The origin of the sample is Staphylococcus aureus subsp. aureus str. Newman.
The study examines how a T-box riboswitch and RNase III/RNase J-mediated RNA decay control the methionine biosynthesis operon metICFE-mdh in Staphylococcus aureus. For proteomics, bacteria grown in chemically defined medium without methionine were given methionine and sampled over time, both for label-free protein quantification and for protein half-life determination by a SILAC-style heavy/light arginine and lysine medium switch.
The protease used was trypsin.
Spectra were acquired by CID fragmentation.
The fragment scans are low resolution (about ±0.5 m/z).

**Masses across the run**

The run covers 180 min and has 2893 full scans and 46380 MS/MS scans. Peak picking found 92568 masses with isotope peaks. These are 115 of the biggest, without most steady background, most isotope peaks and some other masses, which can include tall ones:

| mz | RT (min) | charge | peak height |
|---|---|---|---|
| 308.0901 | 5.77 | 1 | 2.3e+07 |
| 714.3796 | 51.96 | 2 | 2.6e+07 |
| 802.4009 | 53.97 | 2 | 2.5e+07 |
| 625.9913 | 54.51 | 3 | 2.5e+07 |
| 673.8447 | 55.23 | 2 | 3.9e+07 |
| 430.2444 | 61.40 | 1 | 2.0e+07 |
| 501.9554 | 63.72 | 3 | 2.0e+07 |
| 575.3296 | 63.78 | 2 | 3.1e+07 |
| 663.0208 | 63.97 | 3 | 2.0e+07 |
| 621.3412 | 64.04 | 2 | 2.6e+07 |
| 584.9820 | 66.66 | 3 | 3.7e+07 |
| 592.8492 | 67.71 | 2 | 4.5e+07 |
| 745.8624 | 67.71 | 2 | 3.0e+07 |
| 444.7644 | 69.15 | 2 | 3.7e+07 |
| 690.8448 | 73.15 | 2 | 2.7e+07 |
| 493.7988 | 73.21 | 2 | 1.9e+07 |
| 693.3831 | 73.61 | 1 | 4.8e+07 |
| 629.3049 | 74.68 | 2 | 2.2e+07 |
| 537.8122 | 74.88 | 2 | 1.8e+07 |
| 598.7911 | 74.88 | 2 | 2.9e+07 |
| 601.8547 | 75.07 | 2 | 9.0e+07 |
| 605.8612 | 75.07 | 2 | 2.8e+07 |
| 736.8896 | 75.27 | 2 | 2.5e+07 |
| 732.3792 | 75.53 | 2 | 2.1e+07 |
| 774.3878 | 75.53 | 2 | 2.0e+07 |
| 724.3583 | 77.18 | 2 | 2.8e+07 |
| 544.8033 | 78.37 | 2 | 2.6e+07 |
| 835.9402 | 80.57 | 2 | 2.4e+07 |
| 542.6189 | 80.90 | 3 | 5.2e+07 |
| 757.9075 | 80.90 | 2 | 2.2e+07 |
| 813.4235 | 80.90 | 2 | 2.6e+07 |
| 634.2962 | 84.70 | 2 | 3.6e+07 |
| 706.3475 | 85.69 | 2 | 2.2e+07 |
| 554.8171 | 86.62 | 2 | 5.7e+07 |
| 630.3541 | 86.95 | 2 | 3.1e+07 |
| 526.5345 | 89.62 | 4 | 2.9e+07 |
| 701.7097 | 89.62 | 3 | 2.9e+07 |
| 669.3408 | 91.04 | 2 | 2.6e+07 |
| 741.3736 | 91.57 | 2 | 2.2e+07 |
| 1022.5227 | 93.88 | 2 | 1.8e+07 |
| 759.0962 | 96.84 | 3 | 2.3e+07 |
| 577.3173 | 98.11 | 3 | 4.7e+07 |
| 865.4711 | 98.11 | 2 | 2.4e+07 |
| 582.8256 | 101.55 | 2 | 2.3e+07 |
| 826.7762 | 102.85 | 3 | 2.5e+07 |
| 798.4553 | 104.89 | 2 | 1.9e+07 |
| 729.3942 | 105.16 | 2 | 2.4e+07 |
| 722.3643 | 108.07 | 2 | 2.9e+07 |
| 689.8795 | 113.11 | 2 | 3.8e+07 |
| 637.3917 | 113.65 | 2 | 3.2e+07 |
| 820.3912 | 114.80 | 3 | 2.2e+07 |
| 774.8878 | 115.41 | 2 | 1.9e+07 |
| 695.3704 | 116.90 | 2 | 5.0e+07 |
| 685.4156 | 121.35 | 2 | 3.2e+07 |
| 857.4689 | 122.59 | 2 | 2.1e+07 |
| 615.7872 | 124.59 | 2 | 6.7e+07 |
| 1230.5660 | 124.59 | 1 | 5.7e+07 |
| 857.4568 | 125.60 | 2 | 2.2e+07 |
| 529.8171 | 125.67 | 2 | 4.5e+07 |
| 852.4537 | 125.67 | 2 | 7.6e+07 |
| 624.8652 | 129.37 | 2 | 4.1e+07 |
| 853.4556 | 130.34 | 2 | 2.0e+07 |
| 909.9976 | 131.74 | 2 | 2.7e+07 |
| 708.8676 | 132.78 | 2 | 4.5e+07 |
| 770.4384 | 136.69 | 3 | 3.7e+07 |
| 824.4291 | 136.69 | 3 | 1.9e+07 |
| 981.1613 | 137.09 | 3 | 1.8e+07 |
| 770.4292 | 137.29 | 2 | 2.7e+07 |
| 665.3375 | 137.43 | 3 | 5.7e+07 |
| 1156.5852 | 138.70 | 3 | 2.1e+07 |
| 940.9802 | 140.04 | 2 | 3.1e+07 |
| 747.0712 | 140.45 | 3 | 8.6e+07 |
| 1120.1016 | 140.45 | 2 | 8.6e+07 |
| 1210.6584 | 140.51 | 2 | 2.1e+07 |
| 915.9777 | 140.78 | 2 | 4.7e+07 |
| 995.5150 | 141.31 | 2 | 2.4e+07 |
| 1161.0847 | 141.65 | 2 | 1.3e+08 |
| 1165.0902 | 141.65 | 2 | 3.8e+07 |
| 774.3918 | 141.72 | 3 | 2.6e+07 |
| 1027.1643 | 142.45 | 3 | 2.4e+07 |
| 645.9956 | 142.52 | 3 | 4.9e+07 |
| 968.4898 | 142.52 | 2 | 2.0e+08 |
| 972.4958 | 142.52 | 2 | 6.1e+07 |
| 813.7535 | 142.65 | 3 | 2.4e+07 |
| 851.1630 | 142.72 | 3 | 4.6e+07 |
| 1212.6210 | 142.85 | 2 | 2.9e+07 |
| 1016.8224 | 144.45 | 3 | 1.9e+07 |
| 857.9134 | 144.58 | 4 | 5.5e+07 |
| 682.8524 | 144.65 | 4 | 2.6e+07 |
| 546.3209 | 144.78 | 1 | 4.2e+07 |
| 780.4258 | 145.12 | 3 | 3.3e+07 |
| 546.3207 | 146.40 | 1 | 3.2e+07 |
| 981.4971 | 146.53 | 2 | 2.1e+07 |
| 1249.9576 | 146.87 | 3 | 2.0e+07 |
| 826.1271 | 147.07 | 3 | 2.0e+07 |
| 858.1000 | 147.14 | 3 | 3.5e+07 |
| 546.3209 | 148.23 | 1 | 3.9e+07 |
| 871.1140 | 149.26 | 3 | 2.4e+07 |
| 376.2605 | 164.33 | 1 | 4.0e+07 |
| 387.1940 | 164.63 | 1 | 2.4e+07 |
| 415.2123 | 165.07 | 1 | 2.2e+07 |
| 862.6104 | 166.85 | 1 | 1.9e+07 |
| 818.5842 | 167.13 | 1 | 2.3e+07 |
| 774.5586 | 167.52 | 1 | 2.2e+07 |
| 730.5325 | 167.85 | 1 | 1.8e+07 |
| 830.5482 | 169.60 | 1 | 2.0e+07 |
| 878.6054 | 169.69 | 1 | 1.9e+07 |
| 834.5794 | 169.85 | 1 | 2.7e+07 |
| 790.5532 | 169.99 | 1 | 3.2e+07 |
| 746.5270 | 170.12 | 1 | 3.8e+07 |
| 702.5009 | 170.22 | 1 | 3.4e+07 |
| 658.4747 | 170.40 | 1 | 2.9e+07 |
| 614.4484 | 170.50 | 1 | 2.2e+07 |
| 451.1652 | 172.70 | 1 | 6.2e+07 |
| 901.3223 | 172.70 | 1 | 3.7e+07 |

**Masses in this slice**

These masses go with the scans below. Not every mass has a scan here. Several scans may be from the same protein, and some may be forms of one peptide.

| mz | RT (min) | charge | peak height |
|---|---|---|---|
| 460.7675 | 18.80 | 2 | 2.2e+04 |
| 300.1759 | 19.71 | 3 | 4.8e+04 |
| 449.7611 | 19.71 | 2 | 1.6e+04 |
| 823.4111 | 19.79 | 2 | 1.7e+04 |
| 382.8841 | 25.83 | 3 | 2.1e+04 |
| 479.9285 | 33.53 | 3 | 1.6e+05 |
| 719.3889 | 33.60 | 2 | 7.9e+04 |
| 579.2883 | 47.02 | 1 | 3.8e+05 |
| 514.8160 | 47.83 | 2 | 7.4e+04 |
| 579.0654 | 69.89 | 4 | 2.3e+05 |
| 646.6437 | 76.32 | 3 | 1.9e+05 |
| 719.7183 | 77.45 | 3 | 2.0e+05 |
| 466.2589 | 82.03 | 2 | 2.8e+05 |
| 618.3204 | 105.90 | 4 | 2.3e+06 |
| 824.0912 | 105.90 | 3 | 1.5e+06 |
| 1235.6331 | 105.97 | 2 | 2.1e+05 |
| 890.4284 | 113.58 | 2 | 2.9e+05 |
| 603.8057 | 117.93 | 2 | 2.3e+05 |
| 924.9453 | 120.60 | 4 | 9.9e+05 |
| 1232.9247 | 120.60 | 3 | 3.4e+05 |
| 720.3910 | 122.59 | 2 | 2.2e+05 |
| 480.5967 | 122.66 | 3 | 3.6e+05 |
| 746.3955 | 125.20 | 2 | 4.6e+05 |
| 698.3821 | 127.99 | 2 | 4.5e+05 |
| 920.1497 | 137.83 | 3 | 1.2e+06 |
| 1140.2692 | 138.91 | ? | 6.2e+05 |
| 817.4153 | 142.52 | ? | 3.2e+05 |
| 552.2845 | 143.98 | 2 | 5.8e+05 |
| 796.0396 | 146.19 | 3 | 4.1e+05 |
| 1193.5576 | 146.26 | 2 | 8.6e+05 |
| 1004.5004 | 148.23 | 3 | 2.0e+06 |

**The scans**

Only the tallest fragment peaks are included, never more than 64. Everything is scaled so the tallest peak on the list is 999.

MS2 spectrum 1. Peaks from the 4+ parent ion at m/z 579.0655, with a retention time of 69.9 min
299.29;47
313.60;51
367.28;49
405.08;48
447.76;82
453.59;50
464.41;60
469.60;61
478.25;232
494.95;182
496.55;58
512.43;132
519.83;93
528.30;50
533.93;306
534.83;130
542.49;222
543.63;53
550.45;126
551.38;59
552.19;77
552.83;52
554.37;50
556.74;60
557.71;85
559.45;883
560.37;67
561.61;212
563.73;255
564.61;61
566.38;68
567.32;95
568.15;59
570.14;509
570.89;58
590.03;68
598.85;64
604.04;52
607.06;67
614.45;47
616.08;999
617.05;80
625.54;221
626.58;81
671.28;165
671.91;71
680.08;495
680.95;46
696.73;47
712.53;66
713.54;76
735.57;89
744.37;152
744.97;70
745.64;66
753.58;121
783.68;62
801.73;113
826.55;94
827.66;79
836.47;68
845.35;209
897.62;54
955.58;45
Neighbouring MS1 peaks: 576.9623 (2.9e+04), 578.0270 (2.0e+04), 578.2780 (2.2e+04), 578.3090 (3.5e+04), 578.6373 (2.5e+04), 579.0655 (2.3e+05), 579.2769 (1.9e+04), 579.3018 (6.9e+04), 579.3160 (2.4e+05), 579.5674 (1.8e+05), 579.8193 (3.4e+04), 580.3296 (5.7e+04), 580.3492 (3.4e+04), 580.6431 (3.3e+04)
Peptide call: IREIISNEQIETQDELVKR
Conf.: 0.99
Peak assignments: 494.95 is y8++, 559.45 is y9++, 616.08 is y10++, 680.08 is y11++, 744.37 is y12++, 801.73 is y13++, 845.35 is y14++, 563.73 is y14+++, 512.43 is b4, 625.54 is b5, 712.53 is b6, 826.55 is b7, 955.58 is b8, 478.25 is b8++, 542.49 is b9++, 550.45 is y9-H2O++, 735.57 is y12-H2O++, 626.58 is b5 13C

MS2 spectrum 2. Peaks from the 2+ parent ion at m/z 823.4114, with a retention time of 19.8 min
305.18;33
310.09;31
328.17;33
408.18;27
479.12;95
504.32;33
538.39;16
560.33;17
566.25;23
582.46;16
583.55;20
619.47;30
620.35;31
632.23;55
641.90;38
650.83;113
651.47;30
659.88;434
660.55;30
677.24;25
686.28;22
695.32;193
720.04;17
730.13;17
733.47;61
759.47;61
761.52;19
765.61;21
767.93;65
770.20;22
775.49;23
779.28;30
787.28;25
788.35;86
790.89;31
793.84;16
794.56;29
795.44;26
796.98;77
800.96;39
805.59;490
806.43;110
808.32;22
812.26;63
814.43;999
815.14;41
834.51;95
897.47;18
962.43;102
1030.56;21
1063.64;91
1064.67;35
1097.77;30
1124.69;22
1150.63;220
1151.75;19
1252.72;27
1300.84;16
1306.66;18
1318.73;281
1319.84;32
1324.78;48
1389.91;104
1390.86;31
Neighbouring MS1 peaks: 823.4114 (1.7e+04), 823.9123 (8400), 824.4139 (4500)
Peptide call: QQAPASTQTTQQASAK
Conf.: 0.99
Peak assignments: 305.18 is y3, 504.32 is y5, 733.47 is y7, 834.51 is y8, 962.43 is y9, 1063.64 is y10, 1150.63 is y11, 1318.73 is y13, 659.88 is y13++, 1389.91 is y14, 695.32 is y14++, 759.47 is y15++, 328.17 is b3, 650.83 is y13-H2O++, 408.18 is b4-NH3, 566.25 is b6-NH3, 794.56 is b8-H2O, 1124.69 is b11-H2O, 1252.72 is b12-H2O, 1324.78 is b13-NH3, 814.43 is prec-H2O++, 1064.67 is y10 13C, 1151.75 is y11 13C, 1319.84 is y13 13C, 1390.86 is y14 13C

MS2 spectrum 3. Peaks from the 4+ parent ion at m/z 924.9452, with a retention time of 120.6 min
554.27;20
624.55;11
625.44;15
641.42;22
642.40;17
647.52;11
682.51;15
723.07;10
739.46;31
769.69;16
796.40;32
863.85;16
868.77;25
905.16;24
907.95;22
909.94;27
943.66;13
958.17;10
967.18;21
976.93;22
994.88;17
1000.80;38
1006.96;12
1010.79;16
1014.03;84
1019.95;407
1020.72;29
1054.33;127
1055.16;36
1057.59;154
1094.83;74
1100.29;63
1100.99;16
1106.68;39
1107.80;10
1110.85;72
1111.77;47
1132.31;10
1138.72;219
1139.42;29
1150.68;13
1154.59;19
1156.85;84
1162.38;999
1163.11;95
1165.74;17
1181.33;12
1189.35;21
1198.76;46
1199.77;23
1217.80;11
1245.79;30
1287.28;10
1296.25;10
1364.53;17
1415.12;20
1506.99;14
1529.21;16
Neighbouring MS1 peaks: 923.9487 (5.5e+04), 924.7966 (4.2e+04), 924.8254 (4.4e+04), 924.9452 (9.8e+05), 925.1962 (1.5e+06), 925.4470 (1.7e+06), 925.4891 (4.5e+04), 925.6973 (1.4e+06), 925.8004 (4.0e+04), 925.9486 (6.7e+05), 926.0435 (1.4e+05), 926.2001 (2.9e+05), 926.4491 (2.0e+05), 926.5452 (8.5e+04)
Peptide call: NVADQIGATTHVGNVLSSDTFYNADPTFNDAWKK
Conf.: 0.90
Peak assignments: 1106.68 is y9, 967.18 is y16++, 1054.33 is y18++, 1110.85 is y19++, 1245.79 is y22++, 976.93 is y26+++, 1000.80 is y27+++, 1019.95 is y28+++, 1057.59 is y29+++, 1162.38 is y32+++, 641.42 is b6, 739.46 is b15++, 1107.80 is y9 13C

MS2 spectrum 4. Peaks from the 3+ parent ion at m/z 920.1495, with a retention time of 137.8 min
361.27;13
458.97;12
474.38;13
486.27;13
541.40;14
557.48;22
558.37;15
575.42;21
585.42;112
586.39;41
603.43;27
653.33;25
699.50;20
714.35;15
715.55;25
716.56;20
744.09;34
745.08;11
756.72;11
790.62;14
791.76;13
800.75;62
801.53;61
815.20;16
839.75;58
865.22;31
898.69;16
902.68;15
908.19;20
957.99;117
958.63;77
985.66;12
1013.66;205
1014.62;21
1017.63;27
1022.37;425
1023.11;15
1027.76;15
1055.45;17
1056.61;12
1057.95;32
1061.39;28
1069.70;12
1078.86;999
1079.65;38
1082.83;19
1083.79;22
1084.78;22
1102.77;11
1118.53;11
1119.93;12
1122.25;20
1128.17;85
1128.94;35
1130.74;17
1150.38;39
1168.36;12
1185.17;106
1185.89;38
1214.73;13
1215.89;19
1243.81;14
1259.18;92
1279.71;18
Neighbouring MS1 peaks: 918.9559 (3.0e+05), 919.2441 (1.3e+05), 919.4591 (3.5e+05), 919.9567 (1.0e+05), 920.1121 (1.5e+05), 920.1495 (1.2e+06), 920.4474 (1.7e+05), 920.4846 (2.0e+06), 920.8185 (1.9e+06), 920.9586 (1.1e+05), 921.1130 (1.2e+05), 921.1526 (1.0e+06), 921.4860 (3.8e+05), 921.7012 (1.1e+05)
Peptide call: ELFNVIQADEIGADIITC[Carbamidomethyl]PADVVKK
Conf.: 0.99
Peak assignments: 1017.63 is y9, 715.55 is y13++, 744.09 is y14++, 800.75 is y15++, 865.22 is y16++, 957.99 is y18++, 1022.37 is y19++, 1078.86 is y20++, 1128.17 is y21++, 1185.17 is y22++, 839.75 is y23+++, 603.43 is b5, 585.42 is b5-H2O, 586.39 is b5-H2O 13C

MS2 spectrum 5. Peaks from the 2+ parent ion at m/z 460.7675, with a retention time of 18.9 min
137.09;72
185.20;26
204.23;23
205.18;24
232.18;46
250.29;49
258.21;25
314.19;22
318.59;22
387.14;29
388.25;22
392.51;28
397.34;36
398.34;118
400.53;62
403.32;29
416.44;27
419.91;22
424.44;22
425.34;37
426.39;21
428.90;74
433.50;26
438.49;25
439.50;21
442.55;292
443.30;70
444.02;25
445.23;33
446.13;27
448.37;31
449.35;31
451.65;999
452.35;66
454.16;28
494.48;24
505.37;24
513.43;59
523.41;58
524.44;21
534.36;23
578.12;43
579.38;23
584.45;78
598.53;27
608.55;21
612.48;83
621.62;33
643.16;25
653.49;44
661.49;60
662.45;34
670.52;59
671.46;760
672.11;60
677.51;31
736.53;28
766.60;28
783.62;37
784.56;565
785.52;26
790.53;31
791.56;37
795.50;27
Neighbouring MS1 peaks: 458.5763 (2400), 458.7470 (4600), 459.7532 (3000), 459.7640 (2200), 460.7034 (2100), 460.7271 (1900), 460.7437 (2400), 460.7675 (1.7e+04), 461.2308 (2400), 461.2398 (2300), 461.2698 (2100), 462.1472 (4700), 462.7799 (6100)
Peptide call: K[Label:13C(6)15N(2)]LSADNVR[Label:13C(6)15N(4)]
Conf.: 0.99
Peak assignments: 185.20 is y1, 398.34 is y3, 513.43 is y4, 584.45 is y5, 671.46 is y6, 784.56 is y7, 250.29 is b2, 523.41 is b5, 736.53 is b7, 653.49 is y6-H2O, 766.60 is y7-H2O, 505.37 is b5-H2O, 451.65 is prec-H2O++, 524.44 is b5 13C, 785.52 is y7 13C

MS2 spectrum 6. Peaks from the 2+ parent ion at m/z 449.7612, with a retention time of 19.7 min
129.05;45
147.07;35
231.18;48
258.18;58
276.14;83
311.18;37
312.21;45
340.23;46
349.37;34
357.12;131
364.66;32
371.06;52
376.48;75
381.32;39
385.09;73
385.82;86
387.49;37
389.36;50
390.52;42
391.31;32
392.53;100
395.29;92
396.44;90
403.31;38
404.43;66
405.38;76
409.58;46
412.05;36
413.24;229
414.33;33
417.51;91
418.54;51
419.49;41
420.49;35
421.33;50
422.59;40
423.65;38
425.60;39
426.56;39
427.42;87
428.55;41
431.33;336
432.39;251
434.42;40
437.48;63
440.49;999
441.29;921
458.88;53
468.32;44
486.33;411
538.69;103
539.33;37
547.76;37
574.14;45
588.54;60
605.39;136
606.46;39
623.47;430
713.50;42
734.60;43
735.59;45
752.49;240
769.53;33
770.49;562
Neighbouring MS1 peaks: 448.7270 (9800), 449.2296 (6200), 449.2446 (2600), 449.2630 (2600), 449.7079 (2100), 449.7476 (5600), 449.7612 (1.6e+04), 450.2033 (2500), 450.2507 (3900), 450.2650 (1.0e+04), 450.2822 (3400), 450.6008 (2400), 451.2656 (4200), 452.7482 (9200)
Peptide call: KFHPLEK
Conf.: 0.99
Peak assignments: 147.07 is y1, 389.36 is y3, 486.33 is y4, 770.49 is y6, 385.82 is y6++, 413.24 is b3, 752.49 is b6, 468.32 is y4-H2O, 395.29 is b3-H2O, 276.14 is y2 or b2, 605.39 is b5-H2O or y5-H2O, 623.47 is y5 or b5, 440.49 is prec-H2O++, 414.33 is b3 13C

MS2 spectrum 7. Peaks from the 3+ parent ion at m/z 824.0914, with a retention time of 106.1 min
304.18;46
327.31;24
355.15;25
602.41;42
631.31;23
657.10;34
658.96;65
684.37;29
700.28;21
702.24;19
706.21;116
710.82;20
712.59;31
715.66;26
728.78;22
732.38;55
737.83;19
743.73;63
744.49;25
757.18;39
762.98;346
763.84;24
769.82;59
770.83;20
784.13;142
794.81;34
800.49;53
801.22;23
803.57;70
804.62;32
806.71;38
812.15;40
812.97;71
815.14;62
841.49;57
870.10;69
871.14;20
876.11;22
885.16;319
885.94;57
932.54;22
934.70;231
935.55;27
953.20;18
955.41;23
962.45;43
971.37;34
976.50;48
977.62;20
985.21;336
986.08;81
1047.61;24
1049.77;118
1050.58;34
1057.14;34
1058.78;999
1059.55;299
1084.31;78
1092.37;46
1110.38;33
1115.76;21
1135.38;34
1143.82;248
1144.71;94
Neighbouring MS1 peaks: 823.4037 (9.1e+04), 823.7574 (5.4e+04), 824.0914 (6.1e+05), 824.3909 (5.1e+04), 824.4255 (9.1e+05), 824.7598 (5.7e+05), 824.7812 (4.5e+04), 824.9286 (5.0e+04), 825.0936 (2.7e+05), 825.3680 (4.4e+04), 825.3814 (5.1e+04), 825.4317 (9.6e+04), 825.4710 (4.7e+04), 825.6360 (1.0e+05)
Peptide call: ALGIFTVSDHILRDEATTPEER
Conf.: 0.99
Peak assignments: 304.18 is y2, 631.31 is y5, 732.38 is y6, 932.54 is y8, 658.96 is y11++, 784.13 is y13++, 841.49 is y14++, 885.16 is y15++, 934.70 is y16++, 985.21 is y17++, 1058.78 is y18++, 706.21 is y18+++, 1143.82 is y20++, 762.98 is y20+++, 355.15 is b4, 712.59 is b13++, 870.10 is b16++, 1049.77 is y18-H2O++, 684.37 is b7-H2O

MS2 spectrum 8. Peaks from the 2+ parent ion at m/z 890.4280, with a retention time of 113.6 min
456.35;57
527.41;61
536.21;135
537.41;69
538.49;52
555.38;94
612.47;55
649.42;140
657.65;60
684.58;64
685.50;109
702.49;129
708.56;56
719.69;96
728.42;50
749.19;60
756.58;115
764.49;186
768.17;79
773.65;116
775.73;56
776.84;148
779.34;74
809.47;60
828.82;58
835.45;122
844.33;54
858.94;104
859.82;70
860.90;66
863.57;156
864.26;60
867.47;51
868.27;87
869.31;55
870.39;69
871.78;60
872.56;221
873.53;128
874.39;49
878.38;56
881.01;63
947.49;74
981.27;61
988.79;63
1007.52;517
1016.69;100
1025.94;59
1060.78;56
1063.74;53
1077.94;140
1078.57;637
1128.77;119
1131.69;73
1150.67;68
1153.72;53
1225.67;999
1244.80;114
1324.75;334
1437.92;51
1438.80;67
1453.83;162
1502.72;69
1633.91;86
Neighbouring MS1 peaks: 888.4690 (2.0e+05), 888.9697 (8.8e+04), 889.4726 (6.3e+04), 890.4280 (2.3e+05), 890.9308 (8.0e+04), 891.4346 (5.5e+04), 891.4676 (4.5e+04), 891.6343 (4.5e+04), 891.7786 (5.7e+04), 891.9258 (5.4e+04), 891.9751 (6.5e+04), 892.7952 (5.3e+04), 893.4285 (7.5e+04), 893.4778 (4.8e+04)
Peptide call: LNVEVFADGADIEEMK
Conf.: 0.99
Peak assignments: 536.21 is y4, 649.42 is y5, 764.49 is y6, 835.45 is y7, 1007.52 is y9, 1078.57 is y10, 1225.67 is y11, 1324.75 is y12, 1453.83 is y13, 776.84 is y14++, 456.35 is b4, 555.38 is b5, 702.49 is b6, 773.65 is b7, 1016.69 is b10, 1131.69 is b11, 1244.80 is b12, 1502.72 is b14, 1633.91 is b15, 684.58 is b6-H2O, 685.50 is b6-NH3, 756.58 is b7-NH3, 527.41 is a5

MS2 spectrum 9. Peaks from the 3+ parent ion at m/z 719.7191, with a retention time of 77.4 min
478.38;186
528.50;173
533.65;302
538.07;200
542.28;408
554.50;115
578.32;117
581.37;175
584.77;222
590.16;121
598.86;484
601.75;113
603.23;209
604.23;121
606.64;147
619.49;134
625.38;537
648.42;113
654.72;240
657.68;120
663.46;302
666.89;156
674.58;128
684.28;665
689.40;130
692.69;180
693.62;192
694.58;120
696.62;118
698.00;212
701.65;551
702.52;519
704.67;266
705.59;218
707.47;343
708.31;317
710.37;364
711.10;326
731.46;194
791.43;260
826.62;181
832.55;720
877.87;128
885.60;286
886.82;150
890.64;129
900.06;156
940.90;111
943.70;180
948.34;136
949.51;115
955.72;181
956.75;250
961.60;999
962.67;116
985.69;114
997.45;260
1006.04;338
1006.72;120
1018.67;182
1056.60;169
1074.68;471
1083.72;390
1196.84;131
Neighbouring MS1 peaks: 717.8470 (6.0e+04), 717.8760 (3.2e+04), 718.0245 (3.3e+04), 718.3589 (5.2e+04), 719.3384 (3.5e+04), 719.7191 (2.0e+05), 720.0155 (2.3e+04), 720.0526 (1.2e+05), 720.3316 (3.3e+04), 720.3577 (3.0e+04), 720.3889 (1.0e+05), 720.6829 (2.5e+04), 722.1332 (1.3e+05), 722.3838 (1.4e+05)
Against scan 1, this peptide measures about 156.10 Da lighter. The peaks in common include scan 1's b5, b7, b8++ and b9++. Moved by the same mass, divided by the ion's charge: that scan's y10++ to 538.07 (y9++ here).
Peptide call: IREIISNEQIETQDELVK
Conf.: 0.99
Peak assignments: 731.46 is y6, 832.55 is y7, 961.60 is y8, 1074.68 is y9, 538.07 is y9++, 625.38 is b5, 826.62 is b7, 478.38 is b8++, 1083.72 is b9, 542.28 is b9++, 1196.84 is b10, 598.86 is b10++, 663.46 is b11++, 900.06 is b15++, 956.75 is b16++, 1006.04 is b17++, 962.67 is y8 13C

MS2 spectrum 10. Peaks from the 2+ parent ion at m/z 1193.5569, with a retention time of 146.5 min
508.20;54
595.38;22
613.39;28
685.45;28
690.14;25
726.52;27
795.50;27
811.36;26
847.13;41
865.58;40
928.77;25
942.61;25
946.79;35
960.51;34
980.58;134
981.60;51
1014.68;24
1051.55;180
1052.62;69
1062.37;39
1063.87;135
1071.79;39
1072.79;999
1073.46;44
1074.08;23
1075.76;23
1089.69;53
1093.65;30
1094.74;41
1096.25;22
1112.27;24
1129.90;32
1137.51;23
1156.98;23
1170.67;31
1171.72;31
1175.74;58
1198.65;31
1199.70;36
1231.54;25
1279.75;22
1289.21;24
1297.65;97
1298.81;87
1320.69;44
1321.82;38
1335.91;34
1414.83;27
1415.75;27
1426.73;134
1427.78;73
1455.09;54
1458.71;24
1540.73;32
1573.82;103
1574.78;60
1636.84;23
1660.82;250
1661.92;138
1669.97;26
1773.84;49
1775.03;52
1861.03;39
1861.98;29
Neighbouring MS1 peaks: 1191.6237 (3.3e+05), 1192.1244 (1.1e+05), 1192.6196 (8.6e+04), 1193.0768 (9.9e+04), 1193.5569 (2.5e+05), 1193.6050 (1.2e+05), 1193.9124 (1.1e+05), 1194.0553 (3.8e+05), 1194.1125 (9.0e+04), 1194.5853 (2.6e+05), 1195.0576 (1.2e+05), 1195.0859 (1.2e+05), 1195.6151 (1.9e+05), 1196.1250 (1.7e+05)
Peptide call: EIPDASISFEVFADDLETMEK
Conf.: 0.99
Peak assignments: 865.58 is y7, 980.58 is y8, 1051.55 is y9, 1198.65 is y10, 1297.65 is y11, 1426.73 is y12, 1573.82 is y13, 1660.82 is y14, 1773.84 is y15, 1072.79 is y19++, 613.39 is b6, 726.52 is b7, 960.51 is b9, 1089.69 is b10, 1636.84 is b15, 1279.75 is y11-H2O, 595.38 is b6-H2O, 795.50 is b8-H2O, 942.61 is b9-H2O, 1170.67 is b11-H2O, 981.60 is y8 13C, 1052.62 is y9 13C, 1298.81 is y11 13C, 1427.78 is y12 13C, 1574.78 is y13 13C, 1661.92 is y14 13C, 1775.03 is y15 13C

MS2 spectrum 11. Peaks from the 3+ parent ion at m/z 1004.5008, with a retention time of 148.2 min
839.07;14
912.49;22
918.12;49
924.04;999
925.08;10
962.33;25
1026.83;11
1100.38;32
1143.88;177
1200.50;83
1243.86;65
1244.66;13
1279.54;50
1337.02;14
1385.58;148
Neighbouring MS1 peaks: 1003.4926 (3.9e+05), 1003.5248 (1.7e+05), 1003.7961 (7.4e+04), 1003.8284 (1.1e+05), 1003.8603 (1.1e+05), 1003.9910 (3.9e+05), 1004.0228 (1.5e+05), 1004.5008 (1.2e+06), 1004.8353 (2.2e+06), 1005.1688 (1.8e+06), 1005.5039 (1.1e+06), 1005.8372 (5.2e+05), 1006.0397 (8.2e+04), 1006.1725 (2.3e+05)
Peptide call: EIPDASISFEVFADDLETMEKEAAILK
Conf.: 0.90
Peak assignments: 912.49 is y16++, 962.33 is y17++, 1100.38 is y19++, 1143.88 is y20++, 1200.50 is y21++, 1243.86 is y22++, 1279.54 is y23++, 1385.58 is y25++, 924.04 is y25+++

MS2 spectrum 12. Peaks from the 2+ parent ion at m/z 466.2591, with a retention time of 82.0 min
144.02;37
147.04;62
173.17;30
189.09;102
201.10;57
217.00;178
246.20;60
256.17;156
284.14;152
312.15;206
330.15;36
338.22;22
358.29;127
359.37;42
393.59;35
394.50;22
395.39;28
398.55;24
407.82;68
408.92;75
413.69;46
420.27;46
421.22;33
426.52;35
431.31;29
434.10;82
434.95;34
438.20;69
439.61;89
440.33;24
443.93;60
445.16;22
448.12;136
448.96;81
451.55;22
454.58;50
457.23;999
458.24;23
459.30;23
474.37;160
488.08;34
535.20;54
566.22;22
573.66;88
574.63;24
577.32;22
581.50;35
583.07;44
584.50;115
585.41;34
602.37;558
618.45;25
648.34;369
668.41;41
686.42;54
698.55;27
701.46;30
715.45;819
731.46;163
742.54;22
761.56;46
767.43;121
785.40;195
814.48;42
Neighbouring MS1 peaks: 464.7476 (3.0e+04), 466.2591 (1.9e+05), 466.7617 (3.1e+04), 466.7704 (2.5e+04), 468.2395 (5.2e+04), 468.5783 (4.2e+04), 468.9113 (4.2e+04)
Peptide call: DTLQDLVK
Conf.: 0.99
Peak assignments: 147.04 is y1, 246.20 is y2, 474.37 is y4, 602.37 is y5, 715.45 is y6, 358.29 is y6++, 217.00 is b2, 330.15 is b3, 686.42 is b6, 785.40 is b7, 312.15 is b3-H2O, 440.33 is b4-H2O, 668.41 is b6-H2O, 767.43 is b7-H2O, 189.09 is a2, 457.23 is prec-H2O++

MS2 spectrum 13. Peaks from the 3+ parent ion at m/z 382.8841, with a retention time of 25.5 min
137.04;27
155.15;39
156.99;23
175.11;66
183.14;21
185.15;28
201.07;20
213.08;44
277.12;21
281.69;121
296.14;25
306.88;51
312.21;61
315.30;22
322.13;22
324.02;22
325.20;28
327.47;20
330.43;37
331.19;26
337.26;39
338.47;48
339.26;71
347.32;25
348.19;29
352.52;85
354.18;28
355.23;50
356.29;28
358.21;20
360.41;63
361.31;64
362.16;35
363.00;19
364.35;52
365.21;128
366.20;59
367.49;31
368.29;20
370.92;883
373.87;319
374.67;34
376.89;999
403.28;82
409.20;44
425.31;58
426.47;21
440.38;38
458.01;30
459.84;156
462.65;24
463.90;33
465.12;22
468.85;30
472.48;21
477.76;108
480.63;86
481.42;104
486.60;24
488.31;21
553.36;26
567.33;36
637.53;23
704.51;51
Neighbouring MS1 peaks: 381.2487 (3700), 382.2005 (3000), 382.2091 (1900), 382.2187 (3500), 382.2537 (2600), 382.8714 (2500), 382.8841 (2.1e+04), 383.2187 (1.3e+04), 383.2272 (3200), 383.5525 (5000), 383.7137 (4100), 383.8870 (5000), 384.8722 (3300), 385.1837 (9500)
Peptide call: EVLKDHLHR
Conf.: 0.99
Peak assignments: 175.11 is y1, 312.21 is y2, 425.31 is y3, 281.69 is y4++, 403.28 is y6++, 459.84 is y7++, 477.76 is b8-H2O++, 376.89 is prec-H2O+++, 426.47 is y3 13C

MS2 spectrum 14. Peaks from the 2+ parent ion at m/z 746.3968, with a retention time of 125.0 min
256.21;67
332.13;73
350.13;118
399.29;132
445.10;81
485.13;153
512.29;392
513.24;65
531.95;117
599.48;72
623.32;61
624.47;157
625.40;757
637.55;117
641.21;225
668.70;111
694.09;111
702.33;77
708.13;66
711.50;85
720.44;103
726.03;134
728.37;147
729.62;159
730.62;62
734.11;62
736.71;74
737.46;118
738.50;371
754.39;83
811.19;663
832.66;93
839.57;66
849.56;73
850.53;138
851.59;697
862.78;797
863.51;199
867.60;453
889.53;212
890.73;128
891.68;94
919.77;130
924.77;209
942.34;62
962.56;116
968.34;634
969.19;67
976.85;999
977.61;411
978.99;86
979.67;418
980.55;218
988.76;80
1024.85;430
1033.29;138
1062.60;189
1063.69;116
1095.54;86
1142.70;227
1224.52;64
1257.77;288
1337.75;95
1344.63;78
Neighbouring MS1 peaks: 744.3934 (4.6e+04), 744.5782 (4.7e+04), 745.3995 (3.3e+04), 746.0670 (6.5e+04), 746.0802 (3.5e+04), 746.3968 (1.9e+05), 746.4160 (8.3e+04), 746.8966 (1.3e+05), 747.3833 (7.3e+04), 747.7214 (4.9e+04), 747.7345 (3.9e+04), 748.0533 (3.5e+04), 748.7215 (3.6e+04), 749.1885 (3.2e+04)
Peptide call: FSDYQLILDELK[Label:13C(6)15N(2)]
Conf.: 0.99
Peak assignments: 512.29 is y4, 625.40 is y5, 738.50 is y6, 851.59 is y7, 979.67 is y8, 1142.70 is y9, 1257.77 is y10, 1344.63 is y11, 350.13 is b3, 513.24 is b4, 641.21 is b5, 754.39 is b6, 867.60 is b7, 980.55 is b8, 1095.54 is b9, 1224.52 is b10, 1337.75 is b11, 720.44 is y6-H2O, 332.13 is b3-H2O, 623.32 is b5-H2O, 849.56 is b7-H2O, 850.53 is b7-NH3, 839.57 is a7, 962.56 is b8-H2O or y8-NH3, 737.46 is prec-H2O++

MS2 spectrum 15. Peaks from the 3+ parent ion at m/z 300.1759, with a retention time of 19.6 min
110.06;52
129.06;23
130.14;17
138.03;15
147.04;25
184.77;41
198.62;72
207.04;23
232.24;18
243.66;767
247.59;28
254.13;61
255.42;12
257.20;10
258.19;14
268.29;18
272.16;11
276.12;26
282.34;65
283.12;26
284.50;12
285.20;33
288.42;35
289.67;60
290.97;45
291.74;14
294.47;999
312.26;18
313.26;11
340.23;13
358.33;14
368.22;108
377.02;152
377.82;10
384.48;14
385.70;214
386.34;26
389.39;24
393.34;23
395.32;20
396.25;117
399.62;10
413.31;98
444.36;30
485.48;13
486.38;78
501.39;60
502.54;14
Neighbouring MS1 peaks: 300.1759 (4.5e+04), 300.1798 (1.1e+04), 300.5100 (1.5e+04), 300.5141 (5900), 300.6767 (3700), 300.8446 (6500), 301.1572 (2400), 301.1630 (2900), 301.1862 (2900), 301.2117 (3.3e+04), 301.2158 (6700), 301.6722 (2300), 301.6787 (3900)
Same neutral mass as scan 6, at another charge and at about the same time. Shared peaks include that scan's b3, y1, y3, y4 and y6++.
Peptide call: KFHPLEK
Conf.: 0.99
Peak assignments: 147.04 is y1, 389.39 is y3, 486.38 is y4, 243.66 is y4++, 385.70 is y6++, 413.31 is b3, 395.32 is b3-H2O, 396.25 is b3-NH3, 377.02 is b6++ or y6-H2O++, 294.47 is prec-H2O+++, 110.06 is imm. H

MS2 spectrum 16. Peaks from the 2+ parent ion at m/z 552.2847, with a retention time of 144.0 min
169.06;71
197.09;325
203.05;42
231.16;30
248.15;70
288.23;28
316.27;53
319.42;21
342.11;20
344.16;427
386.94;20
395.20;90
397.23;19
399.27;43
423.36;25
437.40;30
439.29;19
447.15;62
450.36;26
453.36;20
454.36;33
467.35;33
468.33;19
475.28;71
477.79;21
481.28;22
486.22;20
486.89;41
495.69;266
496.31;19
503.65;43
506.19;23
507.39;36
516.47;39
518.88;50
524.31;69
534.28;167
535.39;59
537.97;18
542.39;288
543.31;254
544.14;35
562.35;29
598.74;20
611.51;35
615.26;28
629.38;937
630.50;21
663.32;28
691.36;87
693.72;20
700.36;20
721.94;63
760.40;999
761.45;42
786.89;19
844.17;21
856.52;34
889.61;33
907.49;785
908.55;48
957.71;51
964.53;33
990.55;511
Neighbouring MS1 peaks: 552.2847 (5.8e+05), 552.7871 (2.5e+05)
Peptide call: [Delta:H(2)C(2)]-LGFMSFFTK
Conf.: 0.65
Peak assignments: 248.15 is y2, 395.20 is y3, 542.39 is y4, 629.38 is y5, 760.40 is y6, 907.49 is y7, 964.53 is y8, 197.09 is b2, 344.16 is b3, 475.28 is b4, 562.35 is b5, 856.52 is b7, 231.16 is y2-NH3, 524.31 is y4-H2O, 691.36 is b6-H2O, 169.06 is a2, 316.27 is a3, 534.28 is a5, 630.50 is y5 13C, 761.45 is y6 13C, 908.55 is y7 13C

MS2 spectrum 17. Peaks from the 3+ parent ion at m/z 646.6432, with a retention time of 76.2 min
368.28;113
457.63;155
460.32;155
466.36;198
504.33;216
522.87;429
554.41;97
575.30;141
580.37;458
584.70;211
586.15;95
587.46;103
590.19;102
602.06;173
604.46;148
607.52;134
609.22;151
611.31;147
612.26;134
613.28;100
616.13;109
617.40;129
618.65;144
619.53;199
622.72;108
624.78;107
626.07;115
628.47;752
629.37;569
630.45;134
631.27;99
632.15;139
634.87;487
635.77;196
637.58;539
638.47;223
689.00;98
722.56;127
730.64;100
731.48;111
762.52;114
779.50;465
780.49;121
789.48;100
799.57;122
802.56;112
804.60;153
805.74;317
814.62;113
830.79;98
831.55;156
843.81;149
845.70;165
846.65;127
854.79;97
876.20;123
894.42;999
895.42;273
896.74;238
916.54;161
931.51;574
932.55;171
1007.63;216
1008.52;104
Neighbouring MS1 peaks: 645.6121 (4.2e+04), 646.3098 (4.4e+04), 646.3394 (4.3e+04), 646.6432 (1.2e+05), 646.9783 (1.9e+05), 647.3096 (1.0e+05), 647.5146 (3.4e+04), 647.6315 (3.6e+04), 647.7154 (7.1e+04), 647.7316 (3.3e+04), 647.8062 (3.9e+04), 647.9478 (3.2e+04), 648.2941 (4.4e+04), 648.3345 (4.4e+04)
Peptide call: KYPEVNAEIDGDDMITK
Conf.: 0.99
Peak assignments: 607.52 is y5, 722.56 is y6, 779.50 is y7, 894.42 is y8, 1007.63 is y9, 504.33 is y9++, 604.46 is y11++, 617.40 is b5, 731.48 is b6, 802.56 is b7, 931.51 is b8, 466.36 is b8++, 522.87 is b9++, 580.37 is b10++, 609.22 is b11++, 789.48 is b14++, 896.74 is b16++ or y16-H2O++, 780.49 is y7 13C, 895.42 is y8 13C, 932.55 is b8 13C, 1008.52 is y9 13C

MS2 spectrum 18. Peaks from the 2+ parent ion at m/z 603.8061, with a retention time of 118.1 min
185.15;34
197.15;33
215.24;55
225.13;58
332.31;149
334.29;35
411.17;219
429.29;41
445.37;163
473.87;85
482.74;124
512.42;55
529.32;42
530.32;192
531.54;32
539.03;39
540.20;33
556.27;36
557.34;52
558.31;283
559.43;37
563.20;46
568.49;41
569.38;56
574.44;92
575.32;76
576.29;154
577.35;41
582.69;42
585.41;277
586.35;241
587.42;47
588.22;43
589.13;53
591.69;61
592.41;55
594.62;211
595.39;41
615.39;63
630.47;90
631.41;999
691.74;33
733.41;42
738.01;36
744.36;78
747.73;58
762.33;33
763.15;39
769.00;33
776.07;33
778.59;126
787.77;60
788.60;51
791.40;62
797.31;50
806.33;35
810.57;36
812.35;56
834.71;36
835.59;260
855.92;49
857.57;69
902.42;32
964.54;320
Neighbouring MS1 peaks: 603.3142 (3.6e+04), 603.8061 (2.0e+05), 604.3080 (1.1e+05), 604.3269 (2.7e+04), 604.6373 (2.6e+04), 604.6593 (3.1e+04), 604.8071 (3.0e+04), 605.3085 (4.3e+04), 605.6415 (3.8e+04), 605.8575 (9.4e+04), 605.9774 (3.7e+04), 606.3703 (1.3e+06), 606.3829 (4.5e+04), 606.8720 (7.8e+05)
Peptide call: EIEGFGELFR[Label:13C(6)15N(4)]
Conf.: 0.50
Close rivals: ELEGFGELFR[Label:13C(6)15N(4)] (confidence 0.50)
I/L variants: identical fragment masses.
Peak assignments (top candidate): 185.15 is y1, 332.31 is y2, 445.37 is y3, 574.44 is y4, 631.41 is y5, 778.59 is y6, 835.59 is y7, 964.54 is y8, 482.74 is y8++, 429.29 is b4, 576.29 is b5, 762.33 is b7, 557.34 is y4-NH3, 473.87 is y8-H2O++, 530.32 is y9-H2O++, 225.13 is b2-H2O, 411.17 is b4-H2O, 558.31 is b5-H2O, 615.39 is b6-H2O, 744.36 is b7-H2O, 857.57 is b8-H2O, 215.24 is a2, 559.43 is b5-H2O 13C, 577.35 is b5 13C

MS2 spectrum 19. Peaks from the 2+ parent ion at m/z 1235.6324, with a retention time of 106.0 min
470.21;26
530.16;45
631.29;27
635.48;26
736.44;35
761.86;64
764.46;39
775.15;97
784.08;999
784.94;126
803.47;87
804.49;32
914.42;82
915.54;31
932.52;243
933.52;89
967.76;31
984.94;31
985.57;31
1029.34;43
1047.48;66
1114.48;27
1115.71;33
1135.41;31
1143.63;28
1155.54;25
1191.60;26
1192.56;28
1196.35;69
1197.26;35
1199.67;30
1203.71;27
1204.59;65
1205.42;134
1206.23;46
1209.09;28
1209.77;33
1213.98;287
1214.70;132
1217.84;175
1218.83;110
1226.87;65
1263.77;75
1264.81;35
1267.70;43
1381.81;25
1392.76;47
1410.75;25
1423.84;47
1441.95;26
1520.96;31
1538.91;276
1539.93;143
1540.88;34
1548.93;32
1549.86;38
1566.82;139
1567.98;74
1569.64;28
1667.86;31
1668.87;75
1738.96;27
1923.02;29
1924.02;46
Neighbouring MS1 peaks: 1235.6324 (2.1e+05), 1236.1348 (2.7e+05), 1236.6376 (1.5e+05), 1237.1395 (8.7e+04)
The same neutral mass as scan 7, at another charge and at about the same time. Shared peaks include that scan's y5, y8, y13++, y17++ and y20++.
Peptide call: ALGIFTVSDHILRDEATTPEER
Conf.: 0.99
Peak assignments: 530.16 is y4, 631.29 is y5, 803.47 is y7, 932.52 is y8, 1047.48 is y9, 1203.71 is y10, 1566.82 is y13, 784.08 is y13++, 984.94 is y17++, 1143.63 is y20++, 1267.70 is b12, 1423.84 is b13, 1538.91 is b14, 1667.86 is b15, 1738.96 is b16, 914.42 is y8-H2O, 1548.93 is y13-H2O, 1549.86 is y13-NH3, 775.15 is y13-H2O++, 1520.96 is b14-H2O, 1923.02 is b18-H2O, 1924.02 is b18-NH3, 1226.87 is prec-H2O++, 804.49 is y7 13C, 933.52 is y8 13C, 1539.93 is b14 13C, 1567.98 is y13 13C

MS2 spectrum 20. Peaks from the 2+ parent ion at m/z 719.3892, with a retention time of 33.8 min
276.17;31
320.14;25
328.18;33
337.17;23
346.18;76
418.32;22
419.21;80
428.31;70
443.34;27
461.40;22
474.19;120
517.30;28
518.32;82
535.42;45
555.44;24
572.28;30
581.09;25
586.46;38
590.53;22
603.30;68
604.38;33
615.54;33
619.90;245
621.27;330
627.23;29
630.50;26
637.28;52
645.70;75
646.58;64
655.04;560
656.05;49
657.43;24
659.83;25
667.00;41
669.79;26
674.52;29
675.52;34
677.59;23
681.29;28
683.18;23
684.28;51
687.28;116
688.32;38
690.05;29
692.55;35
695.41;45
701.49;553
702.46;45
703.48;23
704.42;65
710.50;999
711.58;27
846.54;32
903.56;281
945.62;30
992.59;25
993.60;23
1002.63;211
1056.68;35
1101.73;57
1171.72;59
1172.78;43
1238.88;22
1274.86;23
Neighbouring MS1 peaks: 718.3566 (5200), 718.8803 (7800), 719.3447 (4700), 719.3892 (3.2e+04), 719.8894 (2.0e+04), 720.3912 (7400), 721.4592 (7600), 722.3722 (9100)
Peptide call: QAHVVGESTTPAIK
Conf.: 0.99
Peak assignments: 428.31 is y4, 630.50 is y6, 846.54 is y8, 903.56 is y9, 1002.63 is y10, 1101.73 is y11, 1238.88 is y12, 619.90 is y12++, 337.17 is b3, 535.42 is b5, 320.14 is b3-NH3, 418.32 is b4-H2O, 419.21 is b4-NH3, 517.30 is b5-H2O, 518.32 is b5-NH3, 704.42 is b7-NH3, 992.59 is b10-H2O, 710.50 is prec-H2O++

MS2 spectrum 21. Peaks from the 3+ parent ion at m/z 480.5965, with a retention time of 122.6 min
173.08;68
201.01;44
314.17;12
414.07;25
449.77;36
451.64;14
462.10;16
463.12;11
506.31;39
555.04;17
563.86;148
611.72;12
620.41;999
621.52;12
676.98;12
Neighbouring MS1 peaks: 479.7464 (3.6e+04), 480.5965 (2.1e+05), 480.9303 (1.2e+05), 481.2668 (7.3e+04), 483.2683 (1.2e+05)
Peptide call: SLLDIASHDLKDI
Conf.: 0.99
Peak assignments: 449.77 is y8++, 506.31 is y9++, 563.86 is y10++, 620.41 is y11++, 201.01 is b2, 173.08 is a2

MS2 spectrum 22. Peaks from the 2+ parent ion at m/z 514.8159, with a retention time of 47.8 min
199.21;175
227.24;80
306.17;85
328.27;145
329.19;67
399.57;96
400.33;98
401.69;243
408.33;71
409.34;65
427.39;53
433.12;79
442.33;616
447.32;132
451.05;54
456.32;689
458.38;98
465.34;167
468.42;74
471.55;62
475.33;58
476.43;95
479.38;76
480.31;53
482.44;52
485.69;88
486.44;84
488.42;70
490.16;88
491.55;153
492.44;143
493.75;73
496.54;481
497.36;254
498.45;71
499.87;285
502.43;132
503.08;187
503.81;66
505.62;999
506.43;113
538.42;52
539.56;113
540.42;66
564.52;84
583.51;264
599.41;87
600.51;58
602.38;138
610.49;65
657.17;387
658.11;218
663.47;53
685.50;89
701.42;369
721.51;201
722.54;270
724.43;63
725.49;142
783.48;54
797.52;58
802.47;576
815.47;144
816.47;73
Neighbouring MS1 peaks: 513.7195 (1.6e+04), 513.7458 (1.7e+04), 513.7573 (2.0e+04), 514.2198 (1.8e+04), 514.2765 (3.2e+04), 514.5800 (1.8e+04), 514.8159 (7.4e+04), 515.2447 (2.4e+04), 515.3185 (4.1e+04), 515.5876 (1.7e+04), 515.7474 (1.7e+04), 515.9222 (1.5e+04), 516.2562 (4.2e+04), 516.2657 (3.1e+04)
Peptide call: LITVHHPIV
Conf.: 0.99
Peak assignments: 465.34 is y4, 602.38 is y5, 701.42 is y6, 802.47 is y7, 458.38 is y8++, 227.24 is b2, 427.39 is b4, 564.52 is b5, 456.32 is b8++, 199.21 is a2, 328.27 is y3 or b3, 505.62 is prec-H2O++

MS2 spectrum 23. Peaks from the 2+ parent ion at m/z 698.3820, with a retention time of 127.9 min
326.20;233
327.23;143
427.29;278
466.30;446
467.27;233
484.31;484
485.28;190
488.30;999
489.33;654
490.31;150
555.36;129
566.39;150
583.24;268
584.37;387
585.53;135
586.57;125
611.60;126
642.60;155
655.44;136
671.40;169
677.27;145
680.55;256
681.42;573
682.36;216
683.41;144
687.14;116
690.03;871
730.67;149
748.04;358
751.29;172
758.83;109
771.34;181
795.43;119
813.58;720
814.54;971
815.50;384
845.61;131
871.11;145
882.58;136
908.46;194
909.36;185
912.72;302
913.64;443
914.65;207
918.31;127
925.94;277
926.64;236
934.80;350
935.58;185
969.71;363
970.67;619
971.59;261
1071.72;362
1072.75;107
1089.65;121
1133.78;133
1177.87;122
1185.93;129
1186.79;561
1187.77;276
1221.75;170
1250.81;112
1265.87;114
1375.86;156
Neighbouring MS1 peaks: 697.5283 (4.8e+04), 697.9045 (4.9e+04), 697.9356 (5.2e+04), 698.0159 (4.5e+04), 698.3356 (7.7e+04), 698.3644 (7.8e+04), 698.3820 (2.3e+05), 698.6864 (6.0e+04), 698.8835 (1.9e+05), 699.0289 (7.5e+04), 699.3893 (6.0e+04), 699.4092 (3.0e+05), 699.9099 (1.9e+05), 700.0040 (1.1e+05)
Peptide call: [Delta:H(2)C(2)]-IADTGVDPLPLMK
Conf.: 0.85
Peak assignments: 488.30 is y4, 813.58 is y7, 912.72 is y8, 969.71 is y9, 1185.93 is y11, 326.20 is b3, 427.29 is b4, 484.31 is b5, 583.24 is b6, 795.43 is b8, 908.46 is b9, 466.30 is b5-H2O, 485.28 is b5 13C

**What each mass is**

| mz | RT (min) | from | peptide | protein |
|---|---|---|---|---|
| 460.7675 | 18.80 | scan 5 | K[Label:13C(6)15N(2)]LSADNVR[Label:13C(6)15N(4)] | Transaldolase (A0A0H3K955) |
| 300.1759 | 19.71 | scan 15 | KFHPLEK | argR |
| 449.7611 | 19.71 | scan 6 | KFHPLEK | argR |
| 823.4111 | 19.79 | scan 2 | QQAPASTQTTQQASAK | a variant or close relative of odhB |
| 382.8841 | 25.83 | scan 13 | EVLKDHLHR | rsmH |
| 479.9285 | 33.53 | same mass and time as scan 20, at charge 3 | QAHVVGESTTPAIK | Uncharacterized protein (A0A0H3KB62) |
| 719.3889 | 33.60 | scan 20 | QAHVVGESTTPAIK | Uncharacterized protein (A0A0H3KB62) |
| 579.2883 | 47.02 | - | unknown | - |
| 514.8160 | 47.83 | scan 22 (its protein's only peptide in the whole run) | LITVHHPIV | ureA (rests on one peptide) |
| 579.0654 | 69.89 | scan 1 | IREIISNEQIETQDELVKR | argR |
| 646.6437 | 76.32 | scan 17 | KYPEVNAEIDGDDMITK | odhB |
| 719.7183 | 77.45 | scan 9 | IREIISNEQIETQDELVK | argR |
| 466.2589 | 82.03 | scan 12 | DTLQDLVK | opuCA |
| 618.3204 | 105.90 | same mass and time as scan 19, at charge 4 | ALGIFTVSDHILRDEATTPEER | deoD |
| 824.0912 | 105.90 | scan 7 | ALGIFTVSDHILRDEATTPEER | deoD |
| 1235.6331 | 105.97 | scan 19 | ALGIFTVSDHILRDEATTPEER | deoD |
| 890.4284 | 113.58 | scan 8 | LNVEVFADGADIEEMK | Transaldolase (A0A0H3K955) |
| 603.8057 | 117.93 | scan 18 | EIEGFGELFR[Label:13C(6)15N(4)] (I or L uncertain) | moaB |
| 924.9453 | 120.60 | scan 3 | NVADQIGATTHVGNVLSSDTFYNADPTFNDAWKK | deoD |
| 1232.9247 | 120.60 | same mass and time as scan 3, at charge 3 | NVADQIGATTHVGNVLSSDTFYNADPTFNDAWKK | deoD |
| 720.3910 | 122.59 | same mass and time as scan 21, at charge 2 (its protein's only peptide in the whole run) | SLLDIASHDLKDI | Phi PV83 orf 10-like protein (A0A0Z0RIK8) (rests on one peptide) |
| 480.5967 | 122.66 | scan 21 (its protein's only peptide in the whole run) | SLLDIASHDLKDI | Phi PV83 orf 10-like protein (A0A0Z0RIK8) (rests on one peptide) |
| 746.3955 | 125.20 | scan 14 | FSDYQLILDELK[Label:13C(6)15N(2)] | Uncharacterized protein (A0A0H3KB62) |
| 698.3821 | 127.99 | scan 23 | [Delta:H(2)C(2)]-IADTGVDPLPLMK | Transaldolase (A0A0H3K955) |
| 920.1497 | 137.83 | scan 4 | ELFNVIQADEIGADIITC[Carbamidomethyl]PADVVKK | Transaldolase (A0A0H3K955) |
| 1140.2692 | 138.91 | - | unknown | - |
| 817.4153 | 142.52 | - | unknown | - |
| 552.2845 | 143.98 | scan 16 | [Delta:H(2)C(2)]-LGFMSFFTK (uncertain) | odhB, if the peptide is right |
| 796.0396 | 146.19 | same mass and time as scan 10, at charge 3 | EIPDASISFEVFADDLETMEK | Transaldolase (A0A0H3K955) |
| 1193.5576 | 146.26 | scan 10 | EIPDASISFEVFADDLETMEK | Transaldolase (A0A0H3K955) |
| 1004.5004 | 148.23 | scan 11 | EIPDASISFEVFADDLETMEKEAAILK | Transaldolase (A0A0H3K955) |

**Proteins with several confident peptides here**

- Scans 1, 6, 9 and 15: 3 peptides of Arginine repressor (argR, A6QH66). These scans cover residues 11-29 and 70-76 of its 150 residues.
- Scans 2 and 17: 2 peptides of Dihydrolipoyllysine-residue succinyltransferase component of 2-oxoglutarate dehydrogenase complex (odhB, Q99U75) or of its close relatives. Scan 16 may belong here too.
- Scans 3, 7 and 19: 2 peptides of Purine nucleoside phosphorylase DeoD-type (deoD, A0A0H3K9T7). These scans cover residues 142-175 and 199-220 of its 236 residues.
- Scans 4, 5, 8, 10, 11 and 23: 6 peptides of Transaldolase (NWMN_1672, A0A0H3K955). These scans cover residues 4-19, 55-81, 107-114, 148-160 and 181-205 of its 237 residues.
- Scans 14 and 20: 2 peptides of Uncharacterized protein (NWMN_0534, A0A0H3KB62). These scans cover residues 4-15 and 64-77 of its 182 residues.